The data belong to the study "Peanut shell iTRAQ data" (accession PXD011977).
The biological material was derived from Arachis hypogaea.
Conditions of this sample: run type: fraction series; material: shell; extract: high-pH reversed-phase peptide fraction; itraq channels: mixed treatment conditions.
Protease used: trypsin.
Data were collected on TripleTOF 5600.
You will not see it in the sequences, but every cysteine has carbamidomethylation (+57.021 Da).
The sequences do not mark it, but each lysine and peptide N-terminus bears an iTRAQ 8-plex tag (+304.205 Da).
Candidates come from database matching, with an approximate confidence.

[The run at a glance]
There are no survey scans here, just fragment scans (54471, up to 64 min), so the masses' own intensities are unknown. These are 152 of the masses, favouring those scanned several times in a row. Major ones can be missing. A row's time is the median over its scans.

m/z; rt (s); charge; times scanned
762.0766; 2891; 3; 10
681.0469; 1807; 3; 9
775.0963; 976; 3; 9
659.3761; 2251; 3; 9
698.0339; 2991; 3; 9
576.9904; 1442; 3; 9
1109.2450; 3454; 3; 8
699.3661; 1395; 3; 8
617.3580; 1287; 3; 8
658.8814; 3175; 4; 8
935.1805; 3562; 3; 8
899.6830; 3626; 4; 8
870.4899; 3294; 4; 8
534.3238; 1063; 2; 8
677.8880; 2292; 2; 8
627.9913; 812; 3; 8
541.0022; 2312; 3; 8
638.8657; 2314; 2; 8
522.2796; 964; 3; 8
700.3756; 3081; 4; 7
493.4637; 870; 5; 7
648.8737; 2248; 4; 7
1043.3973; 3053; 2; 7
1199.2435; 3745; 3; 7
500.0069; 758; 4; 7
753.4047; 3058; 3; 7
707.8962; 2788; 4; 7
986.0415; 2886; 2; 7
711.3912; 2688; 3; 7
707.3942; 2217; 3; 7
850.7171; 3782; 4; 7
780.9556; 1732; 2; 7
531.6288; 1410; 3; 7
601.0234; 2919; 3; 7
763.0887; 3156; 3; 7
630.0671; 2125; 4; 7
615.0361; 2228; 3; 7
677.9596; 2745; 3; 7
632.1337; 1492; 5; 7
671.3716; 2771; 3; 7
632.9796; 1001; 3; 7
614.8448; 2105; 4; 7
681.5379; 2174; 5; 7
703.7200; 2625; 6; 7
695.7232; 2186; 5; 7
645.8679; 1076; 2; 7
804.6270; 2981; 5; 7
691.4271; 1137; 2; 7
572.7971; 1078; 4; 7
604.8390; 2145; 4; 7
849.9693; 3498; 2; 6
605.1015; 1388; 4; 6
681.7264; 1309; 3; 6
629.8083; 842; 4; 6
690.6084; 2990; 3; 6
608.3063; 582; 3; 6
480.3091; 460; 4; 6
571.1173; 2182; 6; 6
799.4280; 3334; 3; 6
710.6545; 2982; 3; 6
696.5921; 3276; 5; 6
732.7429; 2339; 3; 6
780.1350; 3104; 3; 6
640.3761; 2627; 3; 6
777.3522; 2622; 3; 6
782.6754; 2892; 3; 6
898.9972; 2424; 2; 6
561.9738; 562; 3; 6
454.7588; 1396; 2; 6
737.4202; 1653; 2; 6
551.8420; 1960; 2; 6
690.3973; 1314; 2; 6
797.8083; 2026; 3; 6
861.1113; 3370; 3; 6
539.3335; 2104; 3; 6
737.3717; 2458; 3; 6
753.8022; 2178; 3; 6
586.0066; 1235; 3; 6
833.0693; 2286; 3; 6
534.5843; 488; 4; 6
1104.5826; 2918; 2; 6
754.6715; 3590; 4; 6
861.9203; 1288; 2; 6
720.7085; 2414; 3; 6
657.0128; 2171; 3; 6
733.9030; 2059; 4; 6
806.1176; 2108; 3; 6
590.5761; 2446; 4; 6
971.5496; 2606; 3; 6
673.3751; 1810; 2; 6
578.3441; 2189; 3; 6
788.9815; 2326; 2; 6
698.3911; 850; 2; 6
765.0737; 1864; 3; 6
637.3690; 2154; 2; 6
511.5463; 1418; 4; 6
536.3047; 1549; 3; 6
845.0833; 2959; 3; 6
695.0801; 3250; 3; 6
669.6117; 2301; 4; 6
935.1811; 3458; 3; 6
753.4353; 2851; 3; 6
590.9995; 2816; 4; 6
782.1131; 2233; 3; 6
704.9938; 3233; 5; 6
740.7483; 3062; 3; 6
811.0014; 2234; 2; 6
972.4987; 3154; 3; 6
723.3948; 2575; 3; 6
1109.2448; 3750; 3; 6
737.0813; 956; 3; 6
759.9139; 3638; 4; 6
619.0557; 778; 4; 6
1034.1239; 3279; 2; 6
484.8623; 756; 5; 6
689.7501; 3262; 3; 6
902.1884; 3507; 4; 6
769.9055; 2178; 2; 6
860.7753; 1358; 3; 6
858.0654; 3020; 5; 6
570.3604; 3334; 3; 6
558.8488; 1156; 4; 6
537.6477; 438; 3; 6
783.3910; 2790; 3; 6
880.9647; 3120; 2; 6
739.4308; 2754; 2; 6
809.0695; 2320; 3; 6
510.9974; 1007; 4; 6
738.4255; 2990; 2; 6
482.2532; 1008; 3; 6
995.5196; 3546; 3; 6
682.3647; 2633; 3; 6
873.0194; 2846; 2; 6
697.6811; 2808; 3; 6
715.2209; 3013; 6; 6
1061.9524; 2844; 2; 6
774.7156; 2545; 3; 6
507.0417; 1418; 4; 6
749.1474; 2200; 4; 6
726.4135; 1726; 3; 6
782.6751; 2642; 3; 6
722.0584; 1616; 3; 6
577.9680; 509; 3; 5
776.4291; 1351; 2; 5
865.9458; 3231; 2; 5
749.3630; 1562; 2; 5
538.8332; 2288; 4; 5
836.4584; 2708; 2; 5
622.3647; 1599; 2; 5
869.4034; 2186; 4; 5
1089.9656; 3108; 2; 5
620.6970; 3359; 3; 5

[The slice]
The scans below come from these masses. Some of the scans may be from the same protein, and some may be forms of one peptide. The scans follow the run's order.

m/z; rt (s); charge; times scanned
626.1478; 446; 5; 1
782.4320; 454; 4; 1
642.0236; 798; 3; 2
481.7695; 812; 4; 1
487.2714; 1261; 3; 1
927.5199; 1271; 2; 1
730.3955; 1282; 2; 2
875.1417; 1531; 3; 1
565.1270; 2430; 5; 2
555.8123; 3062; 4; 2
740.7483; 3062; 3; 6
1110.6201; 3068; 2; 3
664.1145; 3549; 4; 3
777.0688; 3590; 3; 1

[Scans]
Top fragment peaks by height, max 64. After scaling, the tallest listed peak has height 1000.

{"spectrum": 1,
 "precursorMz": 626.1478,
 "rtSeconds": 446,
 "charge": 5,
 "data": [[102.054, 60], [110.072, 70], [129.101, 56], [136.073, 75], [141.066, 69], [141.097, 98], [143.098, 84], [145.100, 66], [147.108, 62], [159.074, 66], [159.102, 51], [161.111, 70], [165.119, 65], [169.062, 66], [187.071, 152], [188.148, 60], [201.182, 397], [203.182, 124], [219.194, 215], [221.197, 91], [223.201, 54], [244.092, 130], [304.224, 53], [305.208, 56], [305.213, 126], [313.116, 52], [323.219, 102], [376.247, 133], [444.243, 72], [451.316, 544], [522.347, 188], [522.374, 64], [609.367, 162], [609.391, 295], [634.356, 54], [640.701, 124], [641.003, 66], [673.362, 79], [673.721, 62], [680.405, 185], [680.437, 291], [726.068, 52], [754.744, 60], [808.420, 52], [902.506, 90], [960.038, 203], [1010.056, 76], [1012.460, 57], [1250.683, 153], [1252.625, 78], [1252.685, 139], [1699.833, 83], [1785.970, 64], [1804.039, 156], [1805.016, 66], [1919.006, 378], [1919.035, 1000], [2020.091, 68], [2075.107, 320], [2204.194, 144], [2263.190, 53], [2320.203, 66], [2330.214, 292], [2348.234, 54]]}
Match: AVKPRPGGSETDDVGEGSVASAK
Probability: 99%
Peak annotations:
Imm-E 102.054
AS-H2O internal 141.066
AS internal 159.074
GE-H2O internal 169.062
GE internal 187.071
GEG internal 244.092
cleaved tag 305.213
b1 376.247
y1 451.316
y2 522.347
y3 609.391
b14+++ 673.362
y4 680.437
b12++ 902.506
b13++ 960.038
b20-H2O++ 1250.683
b12 1804.039
b13 1919.035
b15 2075.107
b16 2204.194
b18-H2O 2330.214
b18 2348.234

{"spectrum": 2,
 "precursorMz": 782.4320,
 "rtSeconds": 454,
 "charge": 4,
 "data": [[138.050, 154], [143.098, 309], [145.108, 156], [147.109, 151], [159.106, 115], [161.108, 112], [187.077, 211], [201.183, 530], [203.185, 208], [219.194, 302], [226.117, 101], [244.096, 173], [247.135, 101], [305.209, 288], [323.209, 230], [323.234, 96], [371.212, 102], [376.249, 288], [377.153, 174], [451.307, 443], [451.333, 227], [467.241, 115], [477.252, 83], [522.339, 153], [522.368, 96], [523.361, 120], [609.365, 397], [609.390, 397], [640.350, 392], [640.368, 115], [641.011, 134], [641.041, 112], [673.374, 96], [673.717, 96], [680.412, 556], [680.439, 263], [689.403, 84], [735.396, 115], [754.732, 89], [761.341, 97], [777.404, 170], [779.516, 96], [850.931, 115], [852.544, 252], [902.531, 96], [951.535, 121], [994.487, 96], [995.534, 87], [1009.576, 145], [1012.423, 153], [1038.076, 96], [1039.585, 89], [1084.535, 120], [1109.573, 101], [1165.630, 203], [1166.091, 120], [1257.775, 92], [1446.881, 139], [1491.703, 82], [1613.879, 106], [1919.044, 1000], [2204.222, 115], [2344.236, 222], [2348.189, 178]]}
The same neutral mass as scan 1, in a different charge state and at about the same time. The peaks in common include scan 1's b1, b13, b14+++, b18 and y3.
Match: AVKPRPGGSETDDVGEGSVASAK
Probability: 90%
Peak annotations:
b1 376.249
y3 609.390
b13+++ 640.350
b14+++ 673.374
y4 680.412
b16+++ 735.396
b14++ 1009.576
b15++ 1038.076
b18-H2O++ 1165.630
b18-NH3++ 1166.091
b13 1919.044
b18 2348.189

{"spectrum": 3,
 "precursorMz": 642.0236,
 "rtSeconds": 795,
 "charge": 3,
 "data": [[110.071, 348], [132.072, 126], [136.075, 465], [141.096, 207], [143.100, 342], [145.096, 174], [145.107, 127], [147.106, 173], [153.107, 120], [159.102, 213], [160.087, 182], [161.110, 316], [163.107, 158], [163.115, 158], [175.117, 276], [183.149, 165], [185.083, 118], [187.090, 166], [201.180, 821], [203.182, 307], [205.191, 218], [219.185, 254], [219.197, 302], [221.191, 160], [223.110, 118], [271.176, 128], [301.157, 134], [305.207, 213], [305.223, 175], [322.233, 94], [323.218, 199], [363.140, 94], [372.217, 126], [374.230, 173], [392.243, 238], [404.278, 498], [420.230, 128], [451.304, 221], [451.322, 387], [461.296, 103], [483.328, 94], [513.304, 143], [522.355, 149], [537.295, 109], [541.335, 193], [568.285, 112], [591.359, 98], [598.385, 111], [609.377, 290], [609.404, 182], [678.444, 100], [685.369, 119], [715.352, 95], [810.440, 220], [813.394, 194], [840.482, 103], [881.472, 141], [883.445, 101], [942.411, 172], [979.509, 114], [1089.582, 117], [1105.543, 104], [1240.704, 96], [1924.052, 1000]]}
Match: SYEEEYVLKR
Probability: 90%
Peak annotations:
Imm-Y 136.075
y1 175.117
b1 392.243
b2-H2O 537.295
b4 813.394
y7 1240.704
precursor 1924.052

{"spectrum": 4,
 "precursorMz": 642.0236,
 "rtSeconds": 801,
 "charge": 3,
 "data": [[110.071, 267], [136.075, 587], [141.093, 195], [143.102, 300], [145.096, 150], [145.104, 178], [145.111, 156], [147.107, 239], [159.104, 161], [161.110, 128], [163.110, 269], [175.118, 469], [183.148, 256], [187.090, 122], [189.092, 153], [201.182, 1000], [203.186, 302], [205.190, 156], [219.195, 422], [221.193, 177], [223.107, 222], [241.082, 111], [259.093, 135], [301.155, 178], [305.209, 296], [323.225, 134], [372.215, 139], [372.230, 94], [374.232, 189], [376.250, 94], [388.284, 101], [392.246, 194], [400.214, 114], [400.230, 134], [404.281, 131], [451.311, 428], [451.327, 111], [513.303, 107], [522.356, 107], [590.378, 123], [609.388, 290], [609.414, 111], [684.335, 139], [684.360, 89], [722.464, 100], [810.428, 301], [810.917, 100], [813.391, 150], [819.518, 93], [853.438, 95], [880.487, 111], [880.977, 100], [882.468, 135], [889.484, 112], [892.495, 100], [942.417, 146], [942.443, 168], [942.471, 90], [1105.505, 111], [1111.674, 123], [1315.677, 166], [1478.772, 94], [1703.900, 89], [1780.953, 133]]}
Same precursor as scan 3 and at about the same time. Shared peaks include that scan's b1, b4 and y1.
Match: SYEEEYVLKR
Probability: 99%
Peak annotations:
Imm-Y 136.075
y1 175.118
b1 392.246
b3 684.360
b4 813.391
b5 942.443
b6 1105.505
y6 1111.674

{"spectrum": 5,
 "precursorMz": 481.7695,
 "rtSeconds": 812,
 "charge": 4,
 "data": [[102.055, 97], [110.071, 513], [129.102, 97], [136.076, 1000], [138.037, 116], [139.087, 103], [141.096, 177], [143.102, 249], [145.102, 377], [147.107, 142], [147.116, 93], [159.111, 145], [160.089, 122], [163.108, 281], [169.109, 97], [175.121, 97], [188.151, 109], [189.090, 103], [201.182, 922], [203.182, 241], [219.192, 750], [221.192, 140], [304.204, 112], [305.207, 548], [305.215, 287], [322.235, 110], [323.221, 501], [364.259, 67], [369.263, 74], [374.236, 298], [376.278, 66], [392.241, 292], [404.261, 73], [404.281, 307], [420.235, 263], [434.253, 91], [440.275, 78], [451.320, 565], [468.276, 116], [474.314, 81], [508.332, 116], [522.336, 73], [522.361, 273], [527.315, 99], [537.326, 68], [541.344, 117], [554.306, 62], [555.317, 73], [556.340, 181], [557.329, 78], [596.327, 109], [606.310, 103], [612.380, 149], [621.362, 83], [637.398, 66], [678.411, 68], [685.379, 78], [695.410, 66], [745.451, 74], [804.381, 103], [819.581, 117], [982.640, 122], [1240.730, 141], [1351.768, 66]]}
Same neutral mass as scan 3, at another charge and at about the same time. Recurring here: scan 3's b1, y1 and y7.
Match: SYEEEYVLKR
Probability: 99%
Peak annotations:
Imm-E 102.055
Imm-Y 136.076
y1 175.121
cleaved tag 305.215
a1 364.259
b1 392.241
a2 527.315
b2 555.317
y6++ 556.340
y8++ 685.379
y4 819.581
y5 982.640
y7 1240.730
y8-H2O 1351.768

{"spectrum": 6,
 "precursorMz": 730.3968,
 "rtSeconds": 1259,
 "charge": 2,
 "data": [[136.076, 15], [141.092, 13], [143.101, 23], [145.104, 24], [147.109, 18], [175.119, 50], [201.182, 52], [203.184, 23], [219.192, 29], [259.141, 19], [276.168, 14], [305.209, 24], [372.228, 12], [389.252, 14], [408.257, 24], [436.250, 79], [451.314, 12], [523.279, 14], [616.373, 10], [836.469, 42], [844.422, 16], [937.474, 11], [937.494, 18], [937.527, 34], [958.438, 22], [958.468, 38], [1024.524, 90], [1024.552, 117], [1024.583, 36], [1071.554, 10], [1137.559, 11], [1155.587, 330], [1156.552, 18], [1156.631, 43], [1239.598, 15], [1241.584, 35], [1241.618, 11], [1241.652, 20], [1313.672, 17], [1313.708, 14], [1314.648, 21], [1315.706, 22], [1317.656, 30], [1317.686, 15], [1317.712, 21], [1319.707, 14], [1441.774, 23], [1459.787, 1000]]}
Match: MSTGYNILTR
Probability: 99%
Peak annotations:
Imm-Y 136.076
y1 175.119
y2-NH3 259.141
y2 276.168
y3-NH3 372.228
y3 389.252
a1 408.257
b1 436.250
b2 523.279
y5 616.373
y7 836.469
b5 844.422
y8 937.494
b6 958.468
y9 1024.552
b7 1071.554
precursor 1459.787

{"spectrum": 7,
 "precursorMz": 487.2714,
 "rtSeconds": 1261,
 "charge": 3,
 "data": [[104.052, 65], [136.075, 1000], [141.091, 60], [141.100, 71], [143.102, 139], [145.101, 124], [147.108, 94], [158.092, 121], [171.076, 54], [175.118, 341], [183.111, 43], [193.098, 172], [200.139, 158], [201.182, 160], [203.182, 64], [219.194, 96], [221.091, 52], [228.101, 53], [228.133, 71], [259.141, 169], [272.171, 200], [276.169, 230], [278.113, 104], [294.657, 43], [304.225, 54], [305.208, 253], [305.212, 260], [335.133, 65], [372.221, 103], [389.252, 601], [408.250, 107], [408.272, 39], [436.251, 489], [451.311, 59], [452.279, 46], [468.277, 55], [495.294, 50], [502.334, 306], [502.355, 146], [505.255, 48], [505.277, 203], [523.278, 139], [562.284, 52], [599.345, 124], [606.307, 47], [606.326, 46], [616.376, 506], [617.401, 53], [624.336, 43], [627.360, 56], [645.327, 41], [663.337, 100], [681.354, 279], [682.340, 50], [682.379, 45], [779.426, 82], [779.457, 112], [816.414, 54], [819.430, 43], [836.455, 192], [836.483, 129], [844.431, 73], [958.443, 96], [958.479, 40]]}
The same neutral mass as scan 6, at another charge and at about the same time. Recurring here: scan 6's b1, b2, b5, y1, y2, y3, y5 and y7.
Match: MSTGYNILTR
Probability: 99%
Peak annotations:
Imm-M 104.052
Imm-Y 136.075
y1-NH3 158.092
y1 175.118
GY-CO internal 193.098
NI-CO internal 200.139
GY internal 221.091
NI internal 228.133
y2-NH3 259.141
y2 276.169
YN internal 278.113
cleaved tag 305.212
GYN internal 335.133
y3-NH3 372.221
y3 389.252
a1 408.250
b1 436.251
a2 495.294
y4 502.334
b2-H2O 505.277
b2 523.278
y5-NH3 599.345
b3-H2O 606.326
y5 616.376
b3 624.336
b4-H2O 663.337
b4 681.354
y6 779.426
a5 816.414
y7-NH3 819.430
y7 836.455
b5 844.431
b6 958.443

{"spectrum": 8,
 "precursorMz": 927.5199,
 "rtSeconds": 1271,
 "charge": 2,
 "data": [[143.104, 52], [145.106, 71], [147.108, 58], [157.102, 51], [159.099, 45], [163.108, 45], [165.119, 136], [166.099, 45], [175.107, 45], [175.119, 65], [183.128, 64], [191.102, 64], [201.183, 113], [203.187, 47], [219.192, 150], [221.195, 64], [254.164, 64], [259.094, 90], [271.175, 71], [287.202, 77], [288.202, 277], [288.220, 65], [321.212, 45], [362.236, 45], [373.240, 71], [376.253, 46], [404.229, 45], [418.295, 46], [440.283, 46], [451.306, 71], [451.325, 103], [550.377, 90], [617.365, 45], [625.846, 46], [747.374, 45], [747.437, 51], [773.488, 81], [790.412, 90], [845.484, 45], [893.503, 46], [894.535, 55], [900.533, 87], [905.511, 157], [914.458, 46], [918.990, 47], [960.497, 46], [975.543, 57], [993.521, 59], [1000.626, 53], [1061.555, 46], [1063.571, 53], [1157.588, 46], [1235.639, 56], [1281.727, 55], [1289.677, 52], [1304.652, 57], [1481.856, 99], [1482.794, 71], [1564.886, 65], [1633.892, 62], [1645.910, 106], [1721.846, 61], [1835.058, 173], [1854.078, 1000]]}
Match: GEALDGITQDVK
Probability: 65%
Close rivals: LGYSTAEALAERLR [10%]
More than one sequence is compatible with the scan.
Peak annotations (first sequence):
b1 362.236
y1 451.325
y2 550.377
b5 790.412
y5 894.535
b10 1304.652

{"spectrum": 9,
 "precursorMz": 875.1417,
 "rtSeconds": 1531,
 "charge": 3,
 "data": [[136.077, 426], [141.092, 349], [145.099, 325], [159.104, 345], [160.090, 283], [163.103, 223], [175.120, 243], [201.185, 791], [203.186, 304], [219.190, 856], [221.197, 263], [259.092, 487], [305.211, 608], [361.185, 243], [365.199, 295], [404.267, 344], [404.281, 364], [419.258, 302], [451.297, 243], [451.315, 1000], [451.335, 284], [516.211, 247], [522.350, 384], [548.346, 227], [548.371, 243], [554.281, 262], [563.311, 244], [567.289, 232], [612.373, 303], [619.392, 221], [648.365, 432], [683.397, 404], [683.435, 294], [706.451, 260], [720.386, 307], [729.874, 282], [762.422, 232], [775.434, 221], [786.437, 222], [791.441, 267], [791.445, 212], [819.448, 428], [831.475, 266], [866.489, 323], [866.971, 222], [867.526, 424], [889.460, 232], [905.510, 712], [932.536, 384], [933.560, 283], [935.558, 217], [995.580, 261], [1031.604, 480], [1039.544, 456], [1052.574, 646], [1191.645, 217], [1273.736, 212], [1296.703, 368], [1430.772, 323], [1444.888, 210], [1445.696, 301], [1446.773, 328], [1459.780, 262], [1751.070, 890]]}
Match: VHAAPGGGSSLGYLFGGPGDAK
Probability: 90%
Peak annotations:
Imm-Y 136.077
cleaved tag 305.211
b1 404.281
y1 451.315
y2 522.350
b10++ 563.311
b3 612.373
b12++ 648.365
b13++ 729.874
b14++ 786.437
y5 791.445
y7 905.510
y8 1052.574

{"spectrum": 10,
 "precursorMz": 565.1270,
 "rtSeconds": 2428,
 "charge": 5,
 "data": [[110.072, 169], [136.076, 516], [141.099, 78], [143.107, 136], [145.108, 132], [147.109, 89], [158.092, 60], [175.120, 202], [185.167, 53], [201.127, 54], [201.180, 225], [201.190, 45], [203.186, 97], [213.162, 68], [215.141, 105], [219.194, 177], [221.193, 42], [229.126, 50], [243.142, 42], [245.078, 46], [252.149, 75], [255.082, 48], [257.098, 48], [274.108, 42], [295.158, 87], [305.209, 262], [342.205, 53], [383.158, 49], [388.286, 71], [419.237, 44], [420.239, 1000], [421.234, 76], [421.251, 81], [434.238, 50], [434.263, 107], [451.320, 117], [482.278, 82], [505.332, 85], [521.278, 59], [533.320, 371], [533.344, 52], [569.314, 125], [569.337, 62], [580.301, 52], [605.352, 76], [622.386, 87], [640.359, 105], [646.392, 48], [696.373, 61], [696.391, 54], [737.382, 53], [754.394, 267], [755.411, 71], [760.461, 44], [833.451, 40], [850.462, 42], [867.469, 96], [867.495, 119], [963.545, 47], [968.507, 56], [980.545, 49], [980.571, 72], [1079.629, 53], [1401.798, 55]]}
Match: DIYTGDKVEIVILNASGIHR
Probability: 99%
Peak annotations:
Imm-H 110.072
Imm-Y 136.076
y1-NH3 158.092
y1 175.120
cleaved tag 305.209
b1 420.239
y8++ 434.238
y4 482.278
a2 505.332
b2 533.320
y5 569.314
GDK internal 605.352
y6 640.359
b3 696.391
y7-NH3 737.382
y7 754.394
y8-NH3 850.462
y8 867.469
y9-NH3 963.545
y9 980.571
y10 1079.629
b7 1401.798

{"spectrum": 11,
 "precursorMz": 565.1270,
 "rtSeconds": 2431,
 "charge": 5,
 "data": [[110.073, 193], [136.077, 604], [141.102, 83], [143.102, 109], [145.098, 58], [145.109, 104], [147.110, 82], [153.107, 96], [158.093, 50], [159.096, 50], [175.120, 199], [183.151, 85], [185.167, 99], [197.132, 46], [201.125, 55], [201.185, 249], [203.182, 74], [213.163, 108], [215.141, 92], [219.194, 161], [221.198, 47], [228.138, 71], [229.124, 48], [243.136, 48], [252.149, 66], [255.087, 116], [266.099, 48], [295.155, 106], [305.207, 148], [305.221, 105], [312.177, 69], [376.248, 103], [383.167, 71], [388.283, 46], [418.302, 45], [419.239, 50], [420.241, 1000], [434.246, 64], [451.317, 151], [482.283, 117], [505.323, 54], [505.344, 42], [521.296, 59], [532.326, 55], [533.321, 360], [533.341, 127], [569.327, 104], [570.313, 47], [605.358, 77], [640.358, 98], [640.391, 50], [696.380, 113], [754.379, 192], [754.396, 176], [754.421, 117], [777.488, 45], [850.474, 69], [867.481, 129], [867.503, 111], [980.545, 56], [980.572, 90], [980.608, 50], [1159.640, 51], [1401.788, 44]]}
Same precursor as scan 10 and at about the same time. Recurring here: that scan's b7, y1, y4, y6, y7, y8, y8++ and y9.
Match: DIYTGDKVEIVILNASGIHR
Probability: 99%
Peak annotations:
Imm-H 110.073
Imm-Y 136.077
y1-NH3 158.093
y1 175.120
EI-CO internal 215.141
EI internal 243.136
y2-NH3 295.155
y2 312.177
b1 420.241
y8++ 434.246
y4 482.283
a2 505.323
b2 533.321
GDK internal 605.358
y6 640.358
b3 696.380
y7 754.396
y8 867.481
y9 980.572
b7 1401.788

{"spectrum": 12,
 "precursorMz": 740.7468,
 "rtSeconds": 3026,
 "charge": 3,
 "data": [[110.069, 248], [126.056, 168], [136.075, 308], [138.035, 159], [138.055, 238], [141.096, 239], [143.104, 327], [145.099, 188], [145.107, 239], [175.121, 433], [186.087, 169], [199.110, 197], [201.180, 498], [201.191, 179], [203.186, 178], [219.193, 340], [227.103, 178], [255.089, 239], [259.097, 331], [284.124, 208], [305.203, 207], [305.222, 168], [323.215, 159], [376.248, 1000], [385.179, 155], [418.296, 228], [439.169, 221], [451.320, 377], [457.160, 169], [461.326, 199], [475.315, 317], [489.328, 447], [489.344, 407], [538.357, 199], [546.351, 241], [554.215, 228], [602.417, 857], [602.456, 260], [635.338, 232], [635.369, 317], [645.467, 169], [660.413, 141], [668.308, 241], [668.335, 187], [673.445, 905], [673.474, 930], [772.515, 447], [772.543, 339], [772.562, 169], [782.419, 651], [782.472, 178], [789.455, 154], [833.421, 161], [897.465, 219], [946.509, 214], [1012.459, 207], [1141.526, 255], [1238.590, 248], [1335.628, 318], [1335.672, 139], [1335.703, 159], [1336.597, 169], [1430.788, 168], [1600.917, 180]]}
Match: ALLAVLPPEDDFPYTVR
Probability: 99%
Peak annotations:
Imm-Y 136.075
y1 175.121
b1 376.248
b2 489.328
b3 602.417
y11++ 668.308
b4 673.445
b5 772.515
y6 782.419
y8 1012.459
y9 1141.526
y10 1238.590
y11 1335.628

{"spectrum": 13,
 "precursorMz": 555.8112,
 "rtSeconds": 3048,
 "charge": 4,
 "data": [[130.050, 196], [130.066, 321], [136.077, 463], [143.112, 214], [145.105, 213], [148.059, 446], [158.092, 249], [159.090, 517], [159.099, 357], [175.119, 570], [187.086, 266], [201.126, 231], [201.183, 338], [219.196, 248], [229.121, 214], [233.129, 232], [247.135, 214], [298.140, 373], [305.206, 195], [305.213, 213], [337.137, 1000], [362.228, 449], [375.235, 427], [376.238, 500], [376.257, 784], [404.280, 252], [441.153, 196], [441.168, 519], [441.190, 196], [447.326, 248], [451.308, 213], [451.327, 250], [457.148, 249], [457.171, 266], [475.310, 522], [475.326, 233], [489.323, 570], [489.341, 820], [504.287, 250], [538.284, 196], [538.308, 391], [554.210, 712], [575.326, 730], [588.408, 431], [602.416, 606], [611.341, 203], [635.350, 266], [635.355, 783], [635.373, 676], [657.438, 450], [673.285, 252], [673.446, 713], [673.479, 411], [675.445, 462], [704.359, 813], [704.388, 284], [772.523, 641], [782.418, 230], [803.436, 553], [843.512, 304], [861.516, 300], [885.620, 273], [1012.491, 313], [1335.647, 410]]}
Same neutral mass as scan 12, in a different charge state and at about the same time. Shared peaks include scan 12's b1, b2, b3, b4, b5, y1, y6 and y11.
Match: ALLAVLPPEDDFPYTVR
Probability: 99%
Peak annotations:
Imm-Y 136.077
y1-NH3 158.092
y1 175.119
cleaved tag 305.213
y3 375.235
b1 376.257
b2 489.341
y4 538.308
PPEDD internal 554.210
b3 602.416
y5 635.350
b4 673.446
b5 772.523
y6 782.418
b6 885.620
y8 1012.491
y11 1335.647

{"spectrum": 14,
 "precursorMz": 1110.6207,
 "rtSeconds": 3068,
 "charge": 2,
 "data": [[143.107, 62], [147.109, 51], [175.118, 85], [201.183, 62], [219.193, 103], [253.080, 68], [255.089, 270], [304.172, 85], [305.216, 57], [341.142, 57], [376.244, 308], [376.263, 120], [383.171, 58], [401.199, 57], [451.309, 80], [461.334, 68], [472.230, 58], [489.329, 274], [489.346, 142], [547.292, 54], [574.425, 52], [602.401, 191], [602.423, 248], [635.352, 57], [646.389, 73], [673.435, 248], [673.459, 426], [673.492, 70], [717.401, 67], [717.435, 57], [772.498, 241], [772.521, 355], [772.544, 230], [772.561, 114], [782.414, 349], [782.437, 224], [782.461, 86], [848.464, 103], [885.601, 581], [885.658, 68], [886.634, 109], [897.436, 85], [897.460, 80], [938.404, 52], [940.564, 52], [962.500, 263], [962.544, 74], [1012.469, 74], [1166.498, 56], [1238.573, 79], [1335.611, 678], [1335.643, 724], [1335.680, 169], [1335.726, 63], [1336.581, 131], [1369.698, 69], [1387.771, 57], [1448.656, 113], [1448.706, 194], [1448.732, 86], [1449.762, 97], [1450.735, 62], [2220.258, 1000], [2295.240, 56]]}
The same neutral mass as scan 12, in a different charge state. The peaks in common include scan 12's b3, b4, b5, y1, y6, y8, y10 and y11.
Match: ALLAVLPPEDDFPYTVR
Probability: 99%
Peak annotations:
y1 175.118
b1 376.244
a2 461.334
b2 489.329
a3 574.425
b3 602.423
y5 635.352
b4 673.459
b5 772.521
y6 782.414
b6 885.601
y7 897.436
y8 1012.469
y10 1238.573
y11 1335.611
y12 1448.706

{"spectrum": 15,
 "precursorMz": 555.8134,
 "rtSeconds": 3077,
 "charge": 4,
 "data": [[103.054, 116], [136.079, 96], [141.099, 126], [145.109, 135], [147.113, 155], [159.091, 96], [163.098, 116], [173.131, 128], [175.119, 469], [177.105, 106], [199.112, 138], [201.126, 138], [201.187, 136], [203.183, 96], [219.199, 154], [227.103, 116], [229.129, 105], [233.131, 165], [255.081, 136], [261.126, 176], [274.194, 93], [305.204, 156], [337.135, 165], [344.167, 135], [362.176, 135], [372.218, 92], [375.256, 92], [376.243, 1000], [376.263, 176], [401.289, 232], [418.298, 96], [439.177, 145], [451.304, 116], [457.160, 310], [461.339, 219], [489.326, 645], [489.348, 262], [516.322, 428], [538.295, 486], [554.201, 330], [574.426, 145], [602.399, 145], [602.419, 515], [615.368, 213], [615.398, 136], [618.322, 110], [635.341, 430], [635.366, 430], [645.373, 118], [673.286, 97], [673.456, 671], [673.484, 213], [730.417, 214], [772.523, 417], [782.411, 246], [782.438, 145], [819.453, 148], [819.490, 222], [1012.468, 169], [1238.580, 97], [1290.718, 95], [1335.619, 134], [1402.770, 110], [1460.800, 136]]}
Same neutral mass as scan 14, in a different charge state and at about the same time. The peaks in common include scan 14's b4, b5, y1, y5, y6, y8, y10 and y11.
Match: ALLAVLPPEDDFPYTVR
Probability: 99%
Peak annotations:
y1 175.119
PE internal 227.103
b1 376.243
a2 461.339
b2 489.326
y4 538.295
a3 574.426
b3 602.419
y5-NH3 618.322
y5 635.341
b4 673.456
b5 772.523
y6 782.411
y8 1012.468
y10 1238.580
y11 1335.619

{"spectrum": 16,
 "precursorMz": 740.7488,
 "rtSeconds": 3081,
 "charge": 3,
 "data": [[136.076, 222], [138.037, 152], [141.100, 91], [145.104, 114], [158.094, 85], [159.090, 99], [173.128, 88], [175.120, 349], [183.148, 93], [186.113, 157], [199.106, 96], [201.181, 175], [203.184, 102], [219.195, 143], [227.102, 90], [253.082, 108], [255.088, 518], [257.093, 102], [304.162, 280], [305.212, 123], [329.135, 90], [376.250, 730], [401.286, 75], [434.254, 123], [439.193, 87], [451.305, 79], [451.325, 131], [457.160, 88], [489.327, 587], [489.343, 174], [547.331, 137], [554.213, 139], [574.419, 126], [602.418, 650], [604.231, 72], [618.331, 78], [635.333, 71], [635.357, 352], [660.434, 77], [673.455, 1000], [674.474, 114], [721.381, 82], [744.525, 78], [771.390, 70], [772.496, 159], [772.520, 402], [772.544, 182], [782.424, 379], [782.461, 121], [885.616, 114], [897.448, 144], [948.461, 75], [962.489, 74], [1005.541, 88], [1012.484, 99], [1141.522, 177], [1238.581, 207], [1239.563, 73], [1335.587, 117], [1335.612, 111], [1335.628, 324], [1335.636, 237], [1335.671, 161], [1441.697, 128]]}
Same neutral mass as scan 15, at another charge and at about the same time. The peaks in common include scan 15's b3, b4, b5, y1, y6, y8, y10 and y11.
Match: ALLAVLPPEDDFPYTVR
Probability: 99%
Peak annotations:
Imm-Y 136.076
y1-NH3 158.094
y1 175.120
PE internal 227.102
cleaved tag 305.212
b1 376.250
PEDD internal 457.160
b2 489.327
PPEDD internal 554.213
a3 574.419
b3 602.418
PEDDF internal 604.231
y5-NH3 618.331
y5 635.357
b4 673.455
b5 772.520
y6 782.424
b6 885.616
y7 897.448
y8 1012.484
y9 1141.522
y10 1238.581
y11 1335.628

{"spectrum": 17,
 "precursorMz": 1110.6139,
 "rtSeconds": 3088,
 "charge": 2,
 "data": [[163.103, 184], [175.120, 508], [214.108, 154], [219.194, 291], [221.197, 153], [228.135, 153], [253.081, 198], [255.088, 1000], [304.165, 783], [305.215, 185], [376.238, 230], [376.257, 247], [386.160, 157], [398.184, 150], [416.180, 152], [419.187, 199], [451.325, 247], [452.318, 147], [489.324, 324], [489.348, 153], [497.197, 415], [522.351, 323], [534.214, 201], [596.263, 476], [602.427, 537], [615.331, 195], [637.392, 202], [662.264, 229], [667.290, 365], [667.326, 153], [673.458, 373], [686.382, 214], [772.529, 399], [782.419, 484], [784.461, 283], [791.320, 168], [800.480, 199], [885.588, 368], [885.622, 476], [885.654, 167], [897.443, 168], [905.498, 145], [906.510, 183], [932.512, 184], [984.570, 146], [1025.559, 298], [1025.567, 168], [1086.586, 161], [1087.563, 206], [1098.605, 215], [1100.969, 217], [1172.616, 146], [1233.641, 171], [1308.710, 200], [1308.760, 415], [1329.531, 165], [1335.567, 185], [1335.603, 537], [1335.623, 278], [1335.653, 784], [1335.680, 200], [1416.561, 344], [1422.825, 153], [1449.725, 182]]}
The same neutral mass as scan 13, at another charge. Recurring here: that scan's b1, b3, b4, b5, b6, y1, y6 and y11.
Match: ALLAVLPPEDDFPYTVR
Probability: 99%
Peak annotations:
y1 175.120
cleaved tag 305.215
b1 376.257
b2 489.324
b3 602.427
b4 673.458
b5 772.529
y6 782.419
b6 885.622
y7 897.443
y11 1335.623

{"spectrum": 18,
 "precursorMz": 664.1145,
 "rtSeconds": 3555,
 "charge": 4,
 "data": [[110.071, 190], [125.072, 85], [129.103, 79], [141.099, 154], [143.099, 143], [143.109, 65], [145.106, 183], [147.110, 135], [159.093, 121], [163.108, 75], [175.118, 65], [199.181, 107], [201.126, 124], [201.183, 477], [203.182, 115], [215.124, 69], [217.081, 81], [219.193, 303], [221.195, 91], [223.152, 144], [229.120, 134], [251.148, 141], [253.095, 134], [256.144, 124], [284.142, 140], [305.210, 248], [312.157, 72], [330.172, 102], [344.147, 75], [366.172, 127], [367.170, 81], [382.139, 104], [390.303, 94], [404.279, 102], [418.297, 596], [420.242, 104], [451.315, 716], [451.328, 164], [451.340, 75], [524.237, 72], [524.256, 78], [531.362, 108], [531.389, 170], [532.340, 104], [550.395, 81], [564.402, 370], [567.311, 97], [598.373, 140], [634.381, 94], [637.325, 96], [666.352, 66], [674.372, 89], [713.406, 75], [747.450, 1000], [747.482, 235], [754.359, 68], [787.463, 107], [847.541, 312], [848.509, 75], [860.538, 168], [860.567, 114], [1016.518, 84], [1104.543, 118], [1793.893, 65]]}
Match: ILTDILGLEDHLGDMDFK
Probability: 90%
Peak annotations:
Imm-H 110.071
cleaved tag 305.210
a1 390.303
b1 418.297
y1 451.315
b2 531.389
y3 713.406
b4 747.450
b5 860.538
y6 1016.518
y13 1793.893

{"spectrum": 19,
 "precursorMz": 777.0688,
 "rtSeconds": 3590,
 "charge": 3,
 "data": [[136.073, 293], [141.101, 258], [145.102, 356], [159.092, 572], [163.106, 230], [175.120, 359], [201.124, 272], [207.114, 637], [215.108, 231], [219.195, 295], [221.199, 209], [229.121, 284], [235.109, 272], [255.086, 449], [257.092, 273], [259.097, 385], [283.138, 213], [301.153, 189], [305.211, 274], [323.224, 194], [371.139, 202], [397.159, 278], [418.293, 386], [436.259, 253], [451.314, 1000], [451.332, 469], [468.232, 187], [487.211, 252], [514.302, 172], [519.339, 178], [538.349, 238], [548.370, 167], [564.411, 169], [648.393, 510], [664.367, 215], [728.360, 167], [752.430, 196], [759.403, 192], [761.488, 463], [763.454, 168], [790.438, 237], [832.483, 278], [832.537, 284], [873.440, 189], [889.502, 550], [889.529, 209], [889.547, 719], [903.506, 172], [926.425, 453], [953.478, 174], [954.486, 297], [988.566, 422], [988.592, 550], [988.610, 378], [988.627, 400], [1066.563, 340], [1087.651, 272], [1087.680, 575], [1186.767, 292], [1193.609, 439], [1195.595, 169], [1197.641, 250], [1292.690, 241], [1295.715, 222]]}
Match: no reliable match

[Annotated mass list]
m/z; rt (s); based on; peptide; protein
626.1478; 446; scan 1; AVKPRPGGSETDDVGEGSVASAK; Polyribonucleotide nucleotidyltransferase 2, mitochondrial (A0A445D3J6)
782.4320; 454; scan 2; AVKPRPGGSETDDVGEGSVASAK; Polyribonucleotide nucleotidyltransferase 2, mitochondrial (A0A445D3J6)
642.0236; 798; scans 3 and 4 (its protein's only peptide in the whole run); SYEEEYVLKR; 2Fe-2S ferredoxin-type domain-containing protein (A0A444XE35) (rests on one peptide)
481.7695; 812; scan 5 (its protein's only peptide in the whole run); SYEEEYVLKR; 2Fe-2S ferredoxin-type domain-containing protein (A0A444XE35) (rests on one peptide)
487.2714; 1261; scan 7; MSTGYNILTR; Proteasome subunit beta (A0A445E9A2)
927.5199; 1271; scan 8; GEALDGITQDVK (uncertain); Polyribonucleotide nucleotidyltransferase 2, mitochondrial (A0A445D3J6) (or a close relative), if the peptide is right
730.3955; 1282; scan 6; MSTGYNILTR; Proteasome subunit beta (A0A445E9A2)
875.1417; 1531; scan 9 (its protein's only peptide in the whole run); VHAAPGGGSSLGYLFGGPGDAK; Protein SPIRAL1-like (A0A444Z516) (rests on one peptide)
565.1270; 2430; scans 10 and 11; DIYTGDKVEIVILNASGIHR; Proteasome subunit beta (A0A445E9A2)
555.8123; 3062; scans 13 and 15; ALLAVLPPEDDFPYTVR; Polyribonucleotide nucleotidyltransferase 2, mitochondrial (A0A445D3J6)
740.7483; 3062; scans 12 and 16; ALLAVLPPEDDFPYTVR; Polyribonucleotide nucleotidyltransferase 2, mitochondrial (A0A445D3J6)
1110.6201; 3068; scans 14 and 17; ALLAVLPPEDDFPYTVR; Polyribonucleotide nucleotidyltransferase 2, mitochondrial (A0A445D3J6)
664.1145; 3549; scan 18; ILTDILGLEDHLGDMDFK; Polyribonucleotide nucleotidyltransferase 2, mitochondrial (A0A445D3J6)
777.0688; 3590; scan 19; not assigned; -

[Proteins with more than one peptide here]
- Scans 1, 2, 12, 13, 14, 15, 16, 17 and 18: 3 peptides of Polyribonucleotide nucleotidyltransferase 2, mitochondrial (Ahy_A05g023460, A0A445D3J6). These scans cover residues 460-476, 534-551 and 777-799 of its 1005 residues. Scan 8 may belong here too.
- Scans 6, 7, 10 and 11: 2 peptides of Proteasome subunit beta (Ahy_A02g006243, A0A445E9A2). These scans cover residues 35-44 and 196-215 of its 223 residues.